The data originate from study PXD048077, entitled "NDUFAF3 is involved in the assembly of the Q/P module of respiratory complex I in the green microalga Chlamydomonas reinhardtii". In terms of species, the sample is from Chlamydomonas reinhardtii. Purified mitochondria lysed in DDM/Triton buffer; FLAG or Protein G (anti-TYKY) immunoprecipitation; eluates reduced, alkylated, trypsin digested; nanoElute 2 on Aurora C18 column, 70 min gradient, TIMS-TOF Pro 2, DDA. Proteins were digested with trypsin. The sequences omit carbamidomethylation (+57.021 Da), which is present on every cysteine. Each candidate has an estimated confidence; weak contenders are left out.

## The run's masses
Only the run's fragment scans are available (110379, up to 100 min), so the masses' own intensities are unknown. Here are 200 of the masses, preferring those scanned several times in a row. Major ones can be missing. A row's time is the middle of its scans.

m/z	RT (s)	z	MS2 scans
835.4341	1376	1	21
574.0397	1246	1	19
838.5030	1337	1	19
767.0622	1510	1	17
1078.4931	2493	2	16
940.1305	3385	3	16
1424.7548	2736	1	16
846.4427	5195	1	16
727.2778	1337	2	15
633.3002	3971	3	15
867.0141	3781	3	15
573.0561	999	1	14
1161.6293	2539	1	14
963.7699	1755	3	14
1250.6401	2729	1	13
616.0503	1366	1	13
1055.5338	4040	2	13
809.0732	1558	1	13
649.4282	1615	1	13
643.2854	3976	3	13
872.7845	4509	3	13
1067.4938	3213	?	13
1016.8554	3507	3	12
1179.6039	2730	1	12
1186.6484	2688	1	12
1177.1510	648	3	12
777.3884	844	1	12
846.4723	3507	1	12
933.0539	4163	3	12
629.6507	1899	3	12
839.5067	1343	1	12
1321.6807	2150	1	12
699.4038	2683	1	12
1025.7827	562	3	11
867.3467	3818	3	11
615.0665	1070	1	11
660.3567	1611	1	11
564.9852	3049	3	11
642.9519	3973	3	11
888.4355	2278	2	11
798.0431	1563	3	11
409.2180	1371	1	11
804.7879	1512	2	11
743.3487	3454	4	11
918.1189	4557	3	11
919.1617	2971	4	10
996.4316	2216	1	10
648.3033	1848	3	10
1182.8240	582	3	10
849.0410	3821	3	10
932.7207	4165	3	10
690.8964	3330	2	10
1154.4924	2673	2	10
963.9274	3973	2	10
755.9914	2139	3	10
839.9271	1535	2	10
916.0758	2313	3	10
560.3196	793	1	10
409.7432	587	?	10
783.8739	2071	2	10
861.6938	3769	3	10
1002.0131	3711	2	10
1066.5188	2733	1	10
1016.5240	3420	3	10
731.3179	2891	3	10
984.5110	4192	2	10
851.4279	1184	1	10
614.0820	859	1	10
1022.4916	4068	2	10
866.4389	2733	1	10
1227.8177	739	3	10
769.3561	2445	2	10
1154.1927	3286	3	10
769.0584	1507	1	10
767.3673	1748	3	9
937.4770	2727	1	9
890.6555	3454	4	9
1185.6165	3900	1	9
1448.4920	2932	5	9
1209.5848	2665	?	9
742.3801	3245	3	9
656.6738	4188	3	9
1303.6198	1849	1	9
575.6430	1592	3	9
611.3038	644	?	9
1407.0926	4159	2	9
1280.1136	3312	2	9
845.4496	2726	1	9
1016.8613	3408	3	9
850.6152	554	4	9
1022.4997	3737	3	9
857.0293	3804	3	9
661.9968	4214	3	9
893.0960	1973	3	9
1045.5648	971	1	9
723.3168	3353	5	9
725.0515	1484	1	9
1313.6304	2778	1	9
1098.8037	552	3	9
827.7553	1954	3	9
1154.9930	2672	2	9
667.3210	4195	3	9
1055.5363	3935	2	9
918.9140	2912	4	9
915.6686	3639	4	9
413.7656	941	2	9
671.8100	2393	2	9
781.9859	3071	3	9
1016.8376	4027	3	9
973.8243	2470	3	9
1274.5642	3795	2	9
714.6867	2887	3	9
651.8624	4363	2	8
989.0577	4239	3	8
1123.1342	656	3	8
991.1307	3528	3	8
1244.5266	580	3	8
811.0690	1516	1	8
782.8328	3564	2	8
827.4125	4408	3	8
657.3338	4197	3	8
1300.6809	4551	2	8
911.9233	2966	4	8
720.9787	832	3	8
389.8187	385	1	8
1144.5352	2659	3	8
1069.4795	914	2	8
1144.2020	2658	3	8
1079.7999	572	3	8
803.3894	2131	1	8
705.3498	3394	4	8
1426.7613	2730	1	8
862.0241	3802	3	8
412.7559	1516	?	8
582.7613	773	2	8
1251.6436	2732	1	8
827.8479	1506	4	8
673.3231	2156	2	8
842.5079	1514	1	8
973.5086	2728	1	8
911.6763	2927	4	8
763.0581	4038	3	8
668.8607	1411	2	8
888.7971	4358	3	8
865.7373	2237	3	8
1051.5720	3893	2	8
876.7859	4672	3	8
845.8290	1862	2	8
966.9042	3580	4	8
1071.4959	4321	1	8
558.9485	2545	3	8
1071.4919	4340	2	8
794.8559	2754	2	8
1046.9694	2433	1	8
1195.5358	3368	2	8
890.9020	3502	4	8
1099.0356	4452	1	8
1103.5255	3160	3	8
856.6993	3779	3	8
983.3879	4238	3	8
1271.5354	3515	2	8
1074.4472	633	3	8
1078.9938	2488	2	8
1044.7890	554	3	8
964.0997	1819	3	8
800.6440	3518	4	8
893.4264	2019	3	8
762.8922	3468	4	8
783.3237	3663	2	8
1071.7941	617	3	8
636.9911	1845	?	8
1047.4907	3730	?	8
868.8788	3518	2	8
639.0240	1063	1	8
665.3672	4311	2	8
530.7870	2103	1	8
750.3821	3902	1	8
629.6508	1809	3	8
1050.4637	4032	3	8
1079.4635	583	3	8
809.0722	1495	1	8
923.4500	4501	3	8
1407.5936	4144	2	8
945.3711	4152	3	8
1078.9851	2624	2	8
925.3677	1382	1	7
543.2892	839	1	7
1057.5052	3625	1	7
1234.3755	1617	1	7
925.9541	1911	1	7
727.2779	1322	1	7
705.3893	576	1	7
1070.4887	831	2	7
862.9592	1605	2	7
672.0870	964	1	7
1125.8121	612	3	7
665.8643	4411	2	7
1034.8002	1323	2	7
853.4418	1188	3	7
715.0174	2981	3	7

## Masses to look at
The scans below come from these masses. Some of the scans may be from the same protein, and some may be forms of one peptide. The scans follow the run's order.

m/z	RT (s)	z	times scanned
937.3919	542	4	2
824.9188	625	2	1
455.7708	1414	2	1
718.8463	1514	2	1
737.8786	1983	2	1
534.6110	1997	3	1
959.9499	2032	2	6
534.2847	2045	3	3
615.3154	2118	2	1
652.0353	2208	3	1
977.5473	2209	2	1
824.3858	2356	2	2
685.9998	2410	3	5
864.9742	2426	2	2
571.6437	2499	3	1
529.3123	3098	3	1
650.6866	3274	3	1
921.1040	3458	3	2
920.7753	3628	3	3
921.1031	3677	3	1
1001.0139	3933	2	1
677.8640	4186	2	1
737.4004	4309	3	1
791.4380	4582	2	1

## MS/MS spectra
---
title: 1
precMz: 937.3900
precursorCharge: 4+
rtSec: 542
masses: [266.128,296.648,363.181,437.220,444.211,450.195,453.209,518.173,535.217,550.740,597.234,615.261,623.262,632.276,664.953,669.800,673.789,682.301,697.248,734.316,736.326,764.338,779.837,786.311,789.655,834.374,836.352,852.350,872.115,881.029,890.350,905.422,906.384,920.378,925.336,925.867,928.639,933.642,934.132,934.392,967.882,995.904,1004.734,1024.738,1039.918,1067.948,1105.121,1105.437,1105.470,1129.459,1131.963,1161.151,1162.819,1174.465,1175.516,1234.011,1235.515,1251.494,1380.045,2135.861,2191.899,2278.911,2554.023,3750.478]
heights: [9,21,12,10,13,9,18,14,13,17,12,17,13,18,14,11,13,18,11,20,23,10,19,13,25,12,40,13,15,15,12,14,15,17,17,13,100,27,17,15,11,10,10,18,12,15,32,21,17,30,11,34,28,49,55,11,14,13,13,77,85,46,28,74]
ID: AGHPPESSAASNSSTSSGGSGTGAGSRDDEHGDGQDSSSR
Reliability: very likely, 90%
Alternatives: none close
Source protein: Uncharacterized protein (CHLRE_12g541950v5, A0A2K3D6U2)
Fragment assignments: 266.128: b3, 363.181: b4, 444.211: b10-H2O(2+), 453.209: b10(2+), 632.276: b14-NH3(2+), 682.301: b15-H2O(2+), 736.326: y7, 834.374: b9, 881.029: y28(3+), 890.350: y9-H2O, 905.422: b10, 995.904: y20(2+), 1067.948: y22(2+), 1161.151: y37(3+), 1174.465: y11, 1175.516: b13-H2O, 1234.011: y26(2+), 2191.899: y23, 2278.911: y24, 2554.023: y27

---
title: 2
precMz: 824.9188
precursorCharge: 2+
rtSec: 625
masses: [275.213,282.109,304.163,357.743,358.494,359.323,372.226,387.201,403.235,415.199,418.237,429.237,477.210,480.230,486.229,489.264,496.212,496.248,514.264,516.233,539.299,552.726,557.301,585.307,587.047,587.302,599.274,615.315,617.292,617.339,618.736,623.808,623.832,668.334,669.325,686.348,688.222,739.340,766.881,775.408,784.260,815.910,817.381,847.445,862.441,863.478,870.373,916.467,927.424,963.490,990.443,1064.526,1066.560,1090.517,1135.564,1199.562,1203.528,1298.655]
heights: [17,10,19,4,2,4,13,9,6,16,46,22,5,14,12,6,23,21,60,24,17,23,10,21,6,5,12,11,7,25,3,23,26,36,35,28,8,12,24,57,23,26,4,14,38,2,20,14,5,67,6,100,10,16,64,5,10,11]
ID: VASGAQATTSSAQAATAR
Reliability: very likely, 90%
Alternatives: none close
Source protein: type II protein arginine methyltransferase (CHLRE_13g584700v5, A0A2K3D0M3)
Fragment assignments: 496.248: b6-H2O, 514.264: b6, 585.307: b7, 617.339: y6, 623.808: y13-NH3(2+), 668.334: b8-H2O, 669.325: b8-NH3, 686.348: b8, 775.408: y8, 815.910: precursor-H2O(2+), 862.441: y9, 963.490: y10, 1064.526: y11, 1135.564: y12

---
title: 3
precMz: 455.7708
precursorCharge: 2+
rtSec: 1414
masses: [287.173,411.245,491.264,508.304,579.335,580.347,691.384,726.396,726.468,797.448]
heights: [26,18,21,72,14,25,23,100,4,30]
ID: LAFAPVHR
Reliability: near certain, 99%
Alternatives: none close
Source protein: Mitochondrial NADH:ubiquinone oxidoreductase 32 kDa subunit (Gclp1, Q6S7R7)
Fragment assignments: 411.245: y3, 491.264: y4-NH3, 508.304: y4, 579.335: y5, 726.396: y6, 797.448: y7

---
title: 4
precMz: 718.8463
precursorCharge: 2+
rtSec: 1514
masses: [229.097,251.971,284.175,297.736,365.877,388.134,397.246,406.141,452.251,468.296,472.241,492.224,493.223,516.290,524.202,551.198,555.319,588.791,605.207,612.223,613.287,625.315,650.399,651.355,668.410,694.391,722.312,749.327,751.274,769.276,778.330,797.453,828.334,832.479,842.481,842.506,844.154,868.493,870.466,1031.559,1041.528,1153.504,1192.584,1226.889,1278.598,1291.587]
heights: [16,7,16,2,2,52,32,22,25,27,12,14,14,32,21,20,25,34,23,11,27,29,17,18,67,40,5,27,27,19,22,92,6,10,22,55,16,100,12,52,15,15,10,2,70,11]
ID: SASCYAELSAIHK
Reliability: near certain, 99%
Alternatives: none close
Source protein: Mitochondrial NADH:ubiquinone oxidoreductase 32 kDa subunit (Gclp1, Q6S7R7)
Fragment assignments: 284.175: y2, 388.134: b4-H2O, 406.141: b4, 468.296: y4, 551.198: b5-H2O, 555.319: y5, 650.399: y6-H2O, 668.410: y6, 751.274: b7-H2O, 769.276: b7, 797.453: y7, 868.493: y8, 1031.559: y9, 1153.504: b11, 1278.598: y11

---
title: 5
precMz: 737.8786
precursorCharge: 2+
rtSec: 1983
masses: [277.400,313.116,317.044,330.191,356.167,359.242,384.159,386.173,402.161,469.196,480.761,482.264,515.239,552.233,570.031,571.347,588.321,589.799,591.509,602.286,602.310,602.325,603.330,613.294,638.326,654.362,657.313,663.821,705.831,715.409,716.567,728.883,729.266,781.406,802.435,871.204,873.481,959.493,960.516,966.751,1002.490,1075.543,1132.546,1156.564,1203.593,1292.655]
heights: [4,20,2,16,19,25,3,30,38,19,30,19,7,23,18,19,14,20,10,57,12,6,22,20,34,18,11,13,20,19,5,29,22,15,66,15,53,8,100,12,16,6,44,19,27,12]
ID: LSAAGDSASLQDIAR
Reliability: near certain, 99%
Alternatives: none close
Source protein: Uncharacterized protein (CHLRE_12g541950v5, A0A2K3D6U2)
Fragment assignments: 359.242: y3, 480.761: y9(2+), 515.239: b6, 602.286: b7, 602.310: y12(2+), 602.325: y5, 715.409: y6, 728.883: precursor-H2O(2+), 802.435: y7, 873.481: y8, 960.516: y9, 1075.543: y10, 1132.546: y11, 1203.593: y12

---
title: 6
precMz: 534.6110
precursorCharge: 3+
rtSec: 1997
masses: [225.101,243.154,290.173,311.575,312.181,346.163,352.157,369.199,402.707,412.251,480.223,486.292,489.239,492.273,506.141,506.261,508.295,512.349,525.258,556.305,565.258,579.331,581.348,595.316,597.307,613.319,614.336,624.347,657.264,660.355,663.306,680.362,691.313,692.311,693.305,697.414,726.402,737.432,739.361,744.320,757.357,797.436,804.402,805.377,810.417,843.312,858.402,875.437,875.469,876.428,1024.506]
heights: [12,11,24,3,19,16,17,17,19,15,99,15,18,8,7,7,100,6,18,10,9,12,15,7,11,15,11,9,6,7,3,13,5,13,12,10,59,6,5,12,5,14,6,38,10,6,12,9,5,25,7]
ID: DHVQPNLAFAPVHR at M+1
Reliability: likely, 75%
Alternatives: DHVQPN(deam)LAFAPVHR (long shot, 10%)
The 1 Da shift has two readings: isotope or deamidation.
Source protein: Mitochondrial NADH:ubiquinone oxidoreductase 32 kDa subunit (Gclp1, Q6S7R7), if the peptide is right
Fragment assignments for the first candidate: 225.101: a2, 290.173: y5(2+), 312.181: y2, 346.163: b6(2+), 352.157: b3, 402.707: b7(2+), 480.223: b4, 508.295: y4, 579.331: y5, 691.313: b6, 692.311: b6 M+1, 726.402: y6, 797.436: y7, 804.402: b7, 858.402: b8-NH3, 875.437: b8

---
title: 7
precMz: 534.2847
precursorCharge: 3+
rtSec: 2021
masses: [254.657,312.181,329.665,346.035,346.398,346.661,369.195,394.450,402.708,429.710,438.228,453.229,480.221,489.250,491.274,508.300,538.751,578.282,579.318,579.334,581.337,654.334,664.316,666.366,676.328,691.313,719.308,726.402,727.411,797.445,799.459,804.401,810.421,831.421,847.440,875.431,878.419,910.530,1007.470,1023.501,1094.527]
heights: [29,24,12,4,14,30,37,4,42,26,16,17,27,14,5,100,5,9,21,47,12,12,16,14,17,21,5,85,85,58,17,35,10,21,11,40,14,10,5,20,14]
Against scan 3, the neutral mass is about 690.31 Da heavier. Recurring here: that scan's y4, y5, y6 and y7.
ID: DHVQPNLAFAPVHR
Reliability: near certain, 99%
Alternatives: none close
Source protein: Mitochondrial NADH:ubiquinone oxidoreductase 32 kDa subunit (Gclp1, Q6S7R7)
Fragment assignments: 254.657: y4(2+), 312.181: y2, 402.708: b7(2+), 429.710: b8-NH3(2+), 438.228: b8(2+), 480.221: b4, 491.274: y4-NH3, 508.300: y4, 538.751: b10-NH3(2+), 579.334: y5, 666.366: y12-NH3(2+), 691.313: b6, 726.402: y6, 797.445: y7, 804.401: b7, 847.440: a8, 875.431: b8, 910.530: y8

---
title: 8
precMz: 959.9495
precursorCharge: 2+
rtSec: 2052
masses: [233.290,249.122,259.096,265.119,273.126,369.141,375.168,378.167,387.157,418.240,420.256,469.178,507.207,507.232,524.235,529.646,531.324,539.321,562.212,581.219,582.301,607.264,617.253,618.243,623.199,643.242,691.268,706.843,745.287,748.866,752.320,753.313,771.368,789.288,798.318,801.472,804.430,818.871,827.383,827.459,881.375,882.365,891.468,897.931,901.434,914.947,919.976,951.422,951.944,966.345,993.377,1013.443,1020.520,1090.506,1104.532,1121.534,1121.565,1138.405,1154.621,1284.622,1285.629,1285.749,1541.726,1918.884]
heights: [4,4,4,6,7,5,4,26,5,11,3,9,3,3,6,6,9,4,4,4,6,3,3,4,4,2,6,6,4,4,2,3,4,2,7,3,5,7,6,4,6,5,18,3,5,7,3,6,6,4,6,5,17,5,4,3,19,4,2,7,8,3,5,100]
ID: TFEEQYTESCIIKDR
Reliability: near certain, 99%
Alternatives: none close
Source protein: Mitochondrial NADH:ubiquinone oxidoreductase 32 kDa subunit (Gclp1, Q6S7R7)
Fragment assignments: 249.122: b2, 378.167: b3, 418.240: y3, 507.207: b4, 531.324: y4, 617.253: b5-H2O, 618.243: b5-NH3, 706.843: y11(2+), 771.368: y12(2+), 798.318: b6, 804.430: y6, 827.383: y13-NH3(2+), 881.375: b7-H2O, 891.468: y7, 951.422: precursor-NH3(2+), 1020.520: y8, 1104.532: y9-NH3, 1121.565: y9, 1284.622: y10, 1285.629: y10 M+1, 1541.726: y12, 1918.884: precursor

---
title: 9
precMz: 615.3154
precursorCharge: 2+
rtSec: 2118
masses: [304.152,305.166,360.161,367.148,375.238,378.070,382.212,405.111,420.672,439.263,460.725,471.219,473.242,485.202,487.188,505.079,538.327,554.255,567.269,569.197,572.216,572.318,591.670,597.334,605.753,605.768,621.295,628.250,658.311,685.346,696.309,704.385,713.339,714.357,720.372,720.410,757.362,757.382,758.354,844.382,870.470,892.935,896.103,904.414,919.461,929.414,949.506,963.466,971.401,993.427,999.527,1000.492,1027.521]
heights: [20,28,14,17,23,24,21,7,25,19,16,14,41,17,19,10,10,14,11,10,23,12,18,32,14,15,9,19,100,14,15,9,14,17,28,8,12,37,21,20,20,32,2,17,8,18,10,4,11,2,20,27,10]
ID: MVELVPAEGER
Reliability: likely, 70%
Alternatives: none close
Source protein: Uncharacterized protein (CHLRE_12g541950v5, A0A2K3D6U2), if the peptide is right
Fragment assignments: 360.161: b3, 473.242: b4, 572.318: b5, 658.311: y6, 757.382: y7, 870.470: y8, 999.527: y9

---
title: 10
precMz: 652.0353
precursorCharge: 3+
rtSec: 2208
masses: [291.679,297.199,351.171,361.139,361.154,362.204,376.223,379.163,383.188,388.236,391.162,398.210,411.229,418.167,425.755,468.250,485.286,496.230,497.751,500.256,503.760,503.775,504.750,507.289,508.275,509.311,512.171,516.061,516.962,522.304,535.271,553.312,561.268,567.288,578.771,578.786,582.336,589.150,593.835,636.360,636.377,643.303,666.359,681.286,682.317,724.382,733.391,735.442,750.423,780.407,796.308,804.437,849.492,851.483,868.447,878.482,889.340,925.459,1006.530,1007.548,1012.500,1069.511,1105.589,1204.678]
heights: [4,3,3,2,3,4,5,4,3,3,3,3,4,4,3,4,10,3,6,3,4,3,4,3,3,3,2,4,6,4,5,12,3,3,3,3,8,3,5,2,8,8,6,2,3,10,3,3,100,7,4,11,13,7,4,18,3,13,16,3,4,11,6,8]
ID: KPDVPVNAGQVVPAPPAAAR
Reliability: near certain, 99%
Alternatives: none close
Source protein: Mitochondrial NADH:ubiquinone oxidoreductase 32 kDa subunit (Gclp1, Q6S7R7)
Fragment assignments: 291.679: y6(2+), 388.236: y4, 411.229: b8(2+), 468.250: y5-NH3, 485.286: y5, 503.775: b10(2+), 553.312: b11(2+), 582.336: y6, 593.835: b12-H2O(2+), 636.360: y7-NH3, 636.377: b6, 733.391: b7-NH3, 750.423: b7, 804.437: b8-NH3, 849.492: y9, 878.482: b9, 1006.530: b10, 1105.589: b11, 1204.678: b12

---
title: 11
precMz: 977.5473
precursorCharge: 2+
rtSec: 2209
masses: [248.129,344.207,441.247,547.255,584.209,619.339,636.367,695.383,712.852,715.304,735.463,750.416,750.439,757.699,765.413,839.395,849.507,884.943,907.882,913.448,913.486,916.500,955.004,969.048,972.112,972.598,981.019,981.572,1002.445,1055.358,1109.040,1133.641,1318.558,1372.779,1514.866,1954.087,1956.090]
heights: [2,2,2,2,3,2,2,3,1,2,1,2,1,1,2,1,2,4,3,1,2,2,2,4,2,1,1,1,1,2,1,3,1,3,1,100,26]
Same neutral mass as scan 10, in a different charge state and at about the same time. The peaks in common include that scan's b6, b7 and y9.
ID: KPDVPVNAGQVVPAPPAAAR
Reliability: very likely, 90%
Alternatives: none close
Source protein: Mitochondrial NADH:ubiquinone oxidoreductase 32 kDa subunit (Gclp1, Q6S7R7)
Fragment assignments: 619.339: b6-NH3, 636.367: b6, 750.416: b7, 849.507: y9, 913.486: y19(2+), 969.048: precursor-NH3(2+), 1133.641: y12, 1372.779: b14, 1514.866: y16, 1954.087: precursor

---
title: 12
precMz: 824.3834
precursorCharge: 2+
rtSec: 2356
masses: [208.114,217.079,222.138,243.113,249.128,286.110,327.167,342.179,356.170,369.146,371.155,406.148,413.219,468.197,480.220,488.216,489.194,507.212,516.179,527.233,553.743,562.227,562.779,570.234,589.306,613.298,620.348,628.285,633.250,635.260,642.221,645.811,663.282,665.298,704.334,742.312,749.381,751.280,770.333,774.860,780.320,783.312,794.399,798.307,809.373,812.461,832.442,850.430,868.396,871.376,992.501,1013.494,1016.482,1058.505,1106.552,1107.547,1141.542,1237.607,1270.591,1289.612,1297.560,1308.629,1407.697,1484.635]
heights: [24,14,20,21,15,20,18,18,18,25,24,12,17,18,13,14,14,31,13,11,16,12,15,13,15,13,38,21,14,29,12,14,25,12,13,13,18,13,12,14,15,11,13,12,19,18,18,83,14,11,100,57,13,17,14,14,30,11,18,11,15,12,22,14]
Against scan 8, the neutral mass is about 271.13 Da lighter. The peaks in common include scan 8's b2 and b4. Shifted by that mass: scan 8's y7 to 620.348 (y5 here), y8 to 749.381 (y6 here), y9 to 850.430 (y7 here), y10 to 1013.494 (y8 here), y12 to 1270.591 (y10 here).
ID: TFEEQYTESCIIK
Reliability: near certain, 99%
Alternatives: none close
Source protein: Mitochondrial NADH:ubiquinone oxidoreductase 32 kDa subunit (Gclp1, Q6S7R7)
Fragment assignments: 249.128: b2, 489.194: b4-H2O, 507.212: b4, 562.779: y9-NH3(2+), 620.348: y5, 635.260: b5, 749.381: y6, 780.320: b6-H2O, 850.430: y7, 1013.494: y8, 1141.542: y9, 1270.591: y10, 1484.635: b12-NH3

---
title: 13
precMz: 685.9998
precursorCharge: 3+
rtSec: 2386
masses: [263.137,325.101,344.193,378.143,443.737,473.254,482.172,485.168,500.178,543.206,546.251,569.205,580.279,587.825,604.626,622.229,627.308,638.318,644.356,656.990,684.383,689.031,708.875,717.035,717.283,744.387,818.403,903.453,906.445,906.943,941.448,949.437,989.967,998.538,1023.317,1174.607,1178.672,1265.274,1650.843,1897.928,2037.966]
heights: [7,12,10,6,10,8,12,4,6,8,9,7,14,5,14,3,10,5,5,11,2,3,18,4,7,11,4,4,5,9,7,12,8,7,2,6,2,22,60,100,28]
Against scan 4, the neutral mass is about 619.30 Da heavier. Moved by the same mass: that scan's y5 to 1174.607 (y10 here), y9 to 1650.843 (y14 here), y11 to 1897.928 (y16 here).
ID: SASCYAELSAIHKFEQSK
Reliability: very likely, 90%
Alternatives: none close
Source protein: Mitochondrial NADH:ubiquinone oxidoreductase 32 kDa subunit (Gclp1, Q6S7R7)
Fragment assignments: 344.193: y3-H2O, 482.172: int. ASCY, 569.205: b5, 587.825: y10(2+), 622.229: b6-H2O, 638.318: y5, 644.356: y11(2+), 656.990: y17(3+), 708.875: y12(2+), 744.387: y13(2+), 903.453: y7, 998.538: y8-H2O, 1174.607: y10, 1650.843: y14, 1897.928: y16

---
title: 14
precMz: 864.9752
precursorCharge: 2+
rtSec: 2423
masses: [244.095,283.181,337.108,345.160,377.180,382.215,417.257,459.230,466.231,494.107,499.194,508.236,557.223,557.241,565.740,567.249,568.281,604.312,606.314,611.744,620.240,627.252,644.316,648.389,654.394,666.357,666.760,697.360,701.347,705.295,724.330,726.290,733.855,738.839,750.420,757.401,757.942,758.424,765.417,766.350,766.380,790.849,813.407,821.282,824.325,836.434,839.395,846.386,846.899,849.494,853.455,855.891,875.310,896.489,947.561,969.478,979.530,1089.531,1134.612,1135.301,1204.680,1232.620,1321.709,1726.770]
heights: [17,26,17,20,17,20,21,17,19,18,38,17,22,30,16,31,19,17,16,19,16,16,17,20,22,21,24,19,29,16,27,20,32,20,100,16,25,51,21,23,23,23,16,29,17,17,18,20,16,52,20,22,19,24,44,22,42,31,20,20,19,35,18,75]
ID: DVPVNAGQVVPAPPAAAR
Reliability: toss-up, 50%
Alternatives: none close
Source protein: Mitochondrial NADH:ubiquinone oxidoreductase 32 kDa subunit (Gclp1, Q6S7R7), if the peptide is right
Fragment assignments: 508.236: b5-NH3, 750.420: y8, 849.494: y9, 979.530: b10, 1204.680: y13

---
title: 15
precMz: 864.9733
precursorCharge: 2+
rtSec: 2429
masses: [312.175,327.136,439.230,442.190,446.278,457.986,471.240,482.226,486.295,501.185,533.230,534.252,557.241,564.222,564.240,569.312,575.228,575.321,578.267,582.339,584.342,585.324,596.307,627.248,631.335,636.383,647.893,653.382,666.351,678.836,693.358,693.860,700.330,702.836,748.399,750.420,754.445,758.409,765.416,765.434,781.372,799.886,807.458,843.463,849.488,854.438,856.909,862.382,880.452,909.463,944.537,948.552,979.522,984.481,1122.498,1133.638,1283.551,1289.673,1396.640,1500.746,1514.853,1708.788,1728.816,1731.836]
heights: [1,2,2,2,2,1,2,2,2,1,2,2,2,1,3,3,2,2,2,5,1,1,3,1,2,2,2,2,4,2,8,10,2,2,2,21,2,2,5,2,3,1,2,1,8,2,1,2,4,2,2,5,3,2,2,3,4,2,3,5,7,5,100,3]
Relative to scan 11, this peptide measures about 225.15 Da lighter. The peaks in common include scan 11's y9, y12 and y16.
ID: DVPVNAGQVVPAPPAAAR
Reliability: very likely, 90%
Alternatives: none close
Source protein: Mitochondrial NADH:ubiquinone oxidoreductase 32 kDa subunit (Gclp1, Q6S7R7)
Fragment assignments: 439.230: int. PVNAG, 582.339: y6, 596.307: b6, 653.382: y7, 750.420: y8, 781.372: b8, 807.458: y17(2+), 849.488: y9, 880.452: b9, 948.552: y10, 979.522: b10, 1133.638: y12, 1514.853: y16

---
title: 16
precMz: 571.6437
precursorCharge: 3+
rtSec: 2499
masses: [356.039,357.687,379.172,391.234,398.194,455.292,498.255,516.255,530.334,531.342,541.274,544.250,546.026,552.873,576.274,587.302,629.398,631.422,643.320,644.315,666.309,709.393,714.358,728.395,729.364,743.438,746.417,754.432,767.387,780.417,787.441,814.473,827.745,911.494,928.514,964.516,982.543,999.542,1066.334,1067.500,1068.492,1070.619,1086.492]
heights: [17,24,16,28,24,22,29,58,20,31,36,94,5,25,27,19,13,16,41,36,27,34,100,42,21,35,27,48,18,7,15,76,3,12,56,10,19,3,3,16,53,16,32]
ID: HSTAFVAANANVLGNVK
Reliability: near certain, 99%
Alternatives: none close
Source protein: Mitochondrial NADH:ubiquinone oxidoreductase 32 kDa subunit (Gclp1, Q6S7R7)
Fragment assignments: 357.687: b7(2+), 379.172: b4-H2O, 516.255: a5, 530.334: y5, 544.250: b5, 629.398: y6, 643.320: b6, 714.358: b7, 743.438: y7, 767.387: b8-H2O, 814.473: y8, 911.494: y9-NH3, 928.514: y9, 982.543: y10-NH3, 999.542: y10, 1067.500: b11-NH3

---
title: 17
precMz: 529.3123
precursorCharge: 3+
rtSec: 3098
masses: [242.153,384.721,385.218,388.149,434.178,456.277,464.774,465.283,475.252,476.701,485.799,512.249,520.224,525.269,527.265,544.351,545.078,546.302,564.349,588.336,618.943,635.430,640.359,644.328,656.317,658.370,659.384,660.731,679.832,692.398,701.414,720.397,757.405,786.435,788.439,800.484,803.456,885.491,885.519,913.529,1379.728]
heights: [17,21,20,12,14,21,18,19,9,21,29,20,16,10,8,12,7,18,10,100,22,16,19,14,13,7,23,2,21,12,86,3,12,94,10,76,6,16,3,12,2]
ID: LKDSTLQVIIQEAK
Reliability: very likely, 90%
Alternatives: none close
Source protein: Uncharacterized protein (CHLRE_12g541950v5, A0A2K3D6U2)
Fragment assignments: 384.721: b7-H2O(2+), 464.774: y8(2+), 475.252: y4, 588.336: y5, 640.359: b6-H2O, 658.370: b6, 701.414: y6, 720.397: b13(2+), 786.435: b7, 800.484: y7, 885.491: b8

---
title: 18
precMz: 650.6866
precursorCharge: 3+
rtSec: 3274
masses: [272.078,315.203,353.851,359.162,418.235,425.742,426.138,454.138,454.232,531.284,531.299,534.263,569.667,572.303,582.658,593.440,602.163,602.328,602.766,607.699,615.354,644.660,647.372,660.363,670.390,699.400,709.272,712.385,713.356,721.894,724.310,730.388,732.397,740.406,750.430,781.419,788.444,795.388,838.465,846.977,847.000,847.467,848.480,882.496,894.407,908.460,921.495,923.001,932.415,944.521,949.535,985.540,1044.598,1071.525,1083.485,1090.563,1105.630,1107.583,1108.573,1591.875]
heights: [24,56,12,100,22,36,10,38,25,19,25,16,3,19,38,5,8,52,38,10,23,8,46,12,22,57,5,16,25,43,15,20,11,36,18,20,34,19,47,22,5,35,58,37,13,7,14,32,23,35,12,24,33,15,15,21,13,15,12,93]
ID: DAATIQGHLVTLQALQDR
Reliability: near certain, 99%
Alternatives: none close
Source protein: Uncharacterized protein (CHLRE_12g541950v5, A0A2K3D6U2)
Fragment assignments: 359.162: b4, 602.328: y5, 647.372: y11(2+), 713.356: y6-NH3, 730.388: y6, 838.465: y15-NH3(2+), 846.977: y15(2+), 882.496: y16(2+), 944.521: y8, 1090.563: b11-NH3, 1107.583: b11

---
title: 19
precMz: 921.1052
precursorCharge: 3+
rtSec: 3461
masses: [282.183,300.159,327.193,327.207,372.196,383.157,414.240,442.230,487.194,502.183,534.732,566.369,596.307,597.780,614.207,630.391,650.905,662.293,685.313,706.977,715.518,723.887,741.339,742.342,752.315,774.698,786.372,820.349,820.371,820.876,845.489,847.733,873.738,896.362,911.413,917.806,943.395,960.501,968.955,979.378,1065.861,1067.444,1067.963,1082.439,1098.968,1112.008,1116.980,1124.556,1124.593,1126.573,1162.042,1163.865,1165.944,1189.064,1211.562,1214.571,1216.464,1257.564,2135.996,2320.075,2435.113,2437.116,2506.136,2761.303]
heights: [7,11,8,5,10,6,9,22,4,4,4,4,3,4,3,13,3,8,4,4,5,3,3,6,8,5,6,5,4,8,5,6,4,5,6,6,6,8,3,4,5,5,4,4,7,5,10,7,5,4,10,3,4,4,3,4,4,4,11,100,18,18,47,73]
ID: AALADPSN(deam)SVHQMWEYDSQTALVAR
Reliability: likely, 75%
Alternatives: AALADPSNSVHQ(deam)MWEYDSQTALVAR (long shot, 5%)
Too few site-determining ions to place the modification firmly.
Source protein: Mitochondrial NADH:ubiquinone oxidoreductase 32 kDa subunit (Gclp1, Q6S7R7), if the peptide is right
Fragment assignments for the first candidate: 327.207: b4, 414.240: y8-H2O(2+), 442.230: b5, 630.391: y6, 662.293: b13(2+), 741.339: b8, 845.489: y8, 873.738: y23(3+), 960.501: y9, 1112.008: y19(2+), 1116.980: b20(2+), 2135.996: y18, 2320.075: y20, 2435.113: y21, 2506.136: y22, 2761.303: precursor

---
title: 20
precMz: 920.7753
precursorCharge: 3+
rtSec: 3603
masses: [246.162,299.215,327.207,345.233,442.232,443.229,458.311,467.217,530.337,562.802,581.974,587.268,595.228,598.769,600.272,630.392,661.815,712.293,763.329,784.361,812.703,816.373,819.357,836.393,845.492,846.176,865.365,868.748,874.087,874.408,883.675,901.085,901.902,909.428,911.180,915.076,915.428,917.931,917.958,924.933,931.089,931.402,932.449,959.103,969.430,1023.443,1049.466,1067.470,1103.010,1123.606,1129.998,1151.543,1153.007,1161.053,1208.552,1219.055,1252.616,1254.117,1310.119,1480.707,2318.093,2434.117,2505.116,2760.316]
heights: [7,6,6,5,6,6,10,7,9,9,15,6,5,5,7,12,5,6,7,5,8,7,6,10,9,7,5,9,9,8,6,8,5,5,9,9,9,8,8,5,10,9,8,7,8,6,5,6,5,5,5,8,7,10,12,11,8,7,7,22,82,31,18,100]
ID: AALADPSNSVHQMWEYDSQTALVAR
Reliability: very likely, 90%
Alternatives: none close
Source protein: Mitochondrial NADH:ubiquinone oxidoreductase 32 kDa subunit (Gclp1, Q6S7R7)
Fragment assignments: 327.207: b4, 442.232: b5, 458.311: y4, 630.392: y6, 661.815: b13(2+), 819.357: b15(2+), 845.492: y8, 909.428: b10-NH3, 917.931: y15(2+), 1103.010: y19-NH3(2+), 1151.543: y20-NH3(2+), 1208.552: b22(2+), 1252.616: y11, 2434.117: y21, 2505.116: y22, 2760.316: precursor

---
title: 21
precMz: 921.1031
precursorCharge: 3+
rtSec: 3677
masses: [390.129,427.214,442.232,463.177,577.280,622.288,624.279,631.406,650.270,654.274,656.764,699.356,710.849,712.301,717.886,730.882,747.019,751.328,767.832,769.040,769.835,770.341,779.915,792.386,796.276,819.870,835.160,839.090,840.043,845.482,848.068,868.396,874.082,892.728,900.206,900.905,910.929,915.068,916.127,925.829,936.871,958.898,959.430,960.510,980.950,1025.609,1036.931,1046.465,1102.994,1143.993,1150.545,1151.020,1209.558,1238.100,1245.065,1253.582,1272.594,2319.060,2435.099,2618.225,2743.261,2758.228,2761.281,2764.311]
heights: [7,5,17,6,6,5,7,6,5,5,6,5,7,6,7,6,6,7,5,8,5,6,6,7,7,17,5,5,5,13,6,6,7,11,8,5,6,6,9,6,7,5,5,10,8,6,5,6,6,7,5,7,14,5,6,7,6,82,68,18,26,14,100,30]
ID: AALADPSN(deam)SVHQMWEYDSQTALVAR
Reliability: long shot, 30%
Alternatives: AALADPSNSVHQ(deam)MWEYDSQTALVAR (long shot, 25%)
Too few site-determining ions to place the modification firmly.
Source protein: Mitochondrial NADH:ubiquinone oxidoreductase 32 kDa subunit (Gclp1, Q6S7R7), if the peptide is right
Fragment assignments for the first candidate: 442.232: b5, 710.849: y12-H2O(2+), 819.870: b15(2+), 845.482: y8, 958.898: b17(2+), 960.510: y9, 1102.994: y19-H2O(2+), 1143.993: b21-NH3(2+), 1209.558: y21-NH3(2+), 1245.065: y22-NH3(2+), 1253.582: y22(2+), 2435.099: y21, 2761.281: precursor

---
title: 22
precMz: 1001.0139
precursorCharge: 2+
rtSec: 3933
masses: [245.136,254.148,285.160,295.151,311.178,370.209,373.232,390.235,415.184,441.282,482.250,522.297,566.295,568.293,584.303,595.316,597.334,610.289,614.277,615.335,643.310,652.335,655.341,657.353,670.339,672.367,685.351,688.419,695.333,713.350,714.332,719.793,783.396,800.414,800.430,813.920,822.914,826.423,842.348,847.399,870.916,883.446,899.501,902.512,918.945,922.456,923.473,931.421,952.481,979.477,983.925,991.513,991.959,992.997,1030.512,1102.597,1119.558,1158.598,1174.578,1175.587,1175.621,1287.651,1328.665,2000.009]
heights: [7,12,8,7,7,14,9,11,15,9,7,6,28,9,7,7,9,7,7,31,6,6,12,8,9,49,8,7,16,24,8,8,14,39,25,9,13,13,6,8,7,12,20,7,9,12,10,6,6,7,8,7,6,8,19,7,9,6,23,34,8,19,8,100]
ID: GVGAALDELGSMVQGPQGSVK at M+1
Reliability: near certain, 99%
Alternatives: none close
Source protein: Mitochondrial NADH:ubiquinone oxidoreductase 32 kDa subunit (Gclp1, Q6S7R7)
Fragment assignments: 285.160: b4, 390.235: y4, 415.184: int. DELG, 566.295: b7-H2O, 584.303: b7, 597.334: y6-H2O, 615.335: y6, 655.341: y7-NH3, 672.367: y7, 685.351: a8, 695.333: b8-H2O, 713.350: b8, 783.396: y8-NH3, 800.430: y8, 813.920: y16-H2O(2+), 822.914: y16(2+), 826.423: b9, 883.446: b10, 899.501: y9, 922.456: y19(2+), 952.481: b11-H2O, 991.513: precursor-H2O(2+), 1174.578: y12, 1175.587: y12 M+1, 1287.651: y13, 1328.665: b14, 2000.009: precursor

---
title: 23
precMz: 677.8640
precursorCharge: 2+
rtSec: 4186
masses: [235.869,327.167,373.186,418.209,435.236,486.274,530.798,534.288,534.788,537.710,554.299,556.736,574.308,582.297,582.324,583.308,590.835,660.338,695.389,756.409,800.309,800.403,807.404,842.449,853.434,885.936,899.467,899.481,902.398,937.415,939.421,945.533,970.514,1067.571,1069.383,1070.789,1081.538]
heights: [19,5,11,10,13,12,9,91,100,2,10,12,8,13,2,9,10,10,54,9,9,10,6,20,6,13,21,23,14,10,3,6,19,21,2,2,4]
ID: SSLPAGFLFPYR
Reliability: near certain, 99%
Alternatives: none close
Source protein: Mitochondrial NADH:ubiquinone oxidoreductase 32 kDa subunit (Gclp1, Q6S7R7)
Fragment assignments: 373.186: int. PAGF, 418.209: y3-NH3, 435.236: y3, 486.274: int. PAGFL, 534.288: y9(2+), 534.788: y9(2+) M+1, 582.297: y4, 582.324: y10-NH3(2+), 590.835: y10(2+), 660.338: b7, 695.389: y5, 842.449: y6, 899.481: y7, 970.514: y8, 1067.571: y9

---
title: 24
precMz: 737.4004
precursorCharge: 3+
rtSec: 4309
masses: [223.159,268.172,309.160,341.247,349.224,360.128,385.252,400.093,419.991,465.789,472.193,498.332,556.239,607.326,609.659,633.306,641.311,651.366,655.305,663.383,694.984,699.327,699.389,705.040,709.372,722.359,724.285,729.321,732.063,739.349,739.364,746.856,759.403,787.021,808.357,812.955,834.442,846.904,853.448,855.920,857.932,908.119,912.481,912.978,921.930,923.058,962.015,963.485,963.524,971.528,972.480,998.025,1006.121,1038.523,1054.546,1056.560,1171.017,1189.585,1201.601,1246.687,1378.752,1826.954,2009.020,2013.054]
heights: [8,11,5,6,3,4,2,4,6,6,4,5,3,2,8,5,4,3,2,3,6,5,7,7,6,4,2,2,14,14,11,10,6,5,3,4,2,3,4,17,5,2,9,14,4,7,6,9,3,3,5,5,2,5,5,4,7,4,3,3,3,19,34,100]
ID: no reliable match

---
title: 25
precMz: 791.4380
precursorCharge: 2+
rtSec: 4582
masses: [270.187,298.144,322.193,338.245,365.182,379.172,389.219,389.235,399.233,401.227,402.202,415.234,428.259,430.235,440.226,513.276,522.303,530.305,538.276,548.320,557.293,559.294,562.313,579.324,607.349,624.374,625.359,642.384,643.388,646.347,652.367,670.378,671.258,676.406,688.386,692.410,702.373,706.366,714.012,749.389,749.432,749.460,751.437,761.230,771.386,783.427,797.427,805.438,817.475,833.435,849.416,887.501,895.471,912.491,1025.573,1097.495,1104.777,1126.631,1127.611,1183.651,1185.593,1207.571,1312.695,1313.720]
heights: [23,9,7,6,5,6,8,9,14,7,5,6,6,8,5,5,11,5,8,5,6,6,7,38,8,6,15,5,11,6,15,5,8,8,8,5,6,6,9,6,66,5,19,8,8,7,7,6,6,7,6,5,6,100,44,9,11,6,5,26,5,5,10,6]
ID: GLVEGTLYGLGSLFR
Reliability: near certain, 99%
Alternatives: none close
Source protein: Mitochondrial NADH:ubiquinone oxidoreductase 32 kDa subunit (Gclp1, Q6S7R7)
Fragment assignments: 322.193: y2, 522.303: y4, 557.293: b6, 579.324: y5, 642.384: a7, 652.367: b7-H2O, 670.378: b7, 692.410: y6, 749.432: y7, 833.435: b8, 895.471: y8-NH3, 912.491: y8, 1025.573: y9, 1126.631: y10, 1183.651: y11, 1312.695: y12

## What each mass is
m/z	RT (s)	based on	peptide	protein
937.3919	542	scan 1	AGHPPESSAASNSSTSSGGSGTGAGSRDDEHGDGQDSSSR	Uncharacterized protein (A0A2K3D6U2)
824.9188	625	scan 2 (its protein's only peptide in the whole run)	VASGAQATTSSAQAATAR	type II protein arginine methyltransferase (A0A2K3D0M3) (rests on one peptide)
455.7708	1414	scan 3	LAFAPVHR	Gclp1
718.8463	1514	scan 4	SASCYAELSAIHK	Gclp1
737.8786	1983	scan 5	LSAAGDSASLQDIAR	Uncharacterized protein (A0A2K3D6U2)
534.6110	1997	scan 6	DHVQPNLAFAPVHR at M+1 (uncertain)	Gclp1, if the peptide is right
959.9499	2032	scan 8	TFEEQYTESCIIKDR	Gclp1
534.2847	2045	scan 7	DHVQPNLAFAPVHR	Gclp1
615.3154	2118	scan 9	MVELVPAEGER (uncertain)	Uncharacterized protein (A0A2K3D6U2), if the peptide is right
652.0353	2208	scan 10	KPDVPVNAGQVVPAPPAAAR	Gclp1
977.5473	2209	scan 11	KPDVPVNAGQVVPAPPAAAR	Gclp1
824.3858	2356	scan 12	TFEEQYTESCIIK	Gclp1
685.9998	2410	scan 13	SASCYAELSAIHKFEQSK	Gclp1
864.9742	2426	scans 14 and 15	DVPVNAGQVVPAPPAAAR	Gclp1
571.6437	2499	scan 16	HSTAFVAANANVLGNVK	Gclp1
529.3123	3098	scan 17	LKDSTLQVIIQEAK	Uncharacterized protein (A0A2K3D6U2)
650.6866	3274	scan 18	DAATIQGHLVTLQALQDR	Uncharacterized protein (A0A2K3D6U2)
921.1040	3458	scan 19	AALADPSN(deam)SVHQMWEYDSQTALVAR (uncertain)	Gclp1, if the peptide is right
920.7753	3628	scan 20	AALADPSNSVHQMWEYDSQTALVAR	Gclp1
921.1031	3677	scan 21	AALADPSN(deam)SVHQMWEYDSQTALVAR (only a guess)	Gclp1, if the peptide is right
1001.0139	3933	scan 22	GVGAALDELGSMVQGPQGSVK at M+1	Gclp1
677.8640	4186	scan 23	SSLPAGFLFPYR	Gclp1
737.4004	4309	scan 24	unknown	-
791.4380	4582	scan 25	GLVEGTLYGLGSLFR	Gclp1

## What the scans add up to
- Scans 1, 5, 17 and 18: 4 peptides of Uncharacterized protein (CHLRE_12g541950v5, A0A2K3D6U2). These scans cover residues 134-148, 331-348, 387-426 and 516-529 of its 618 residues. Scan 9 may belong here too.
- Scans 3, 4, 7, 8, 10, 11, 12, 13, 15, 16, 20, 22, 23 and 25: 13 peptides of Mitochondrial NADH:ubiquinone oxidoreductase 32 kDa subunit (Gclp1, Q6S7R7). These scans cover residues 6-17, 23-92, 105-121 and 252-309 of its 312 residues. Scans 6, 14, 19 and 21 may belong here too.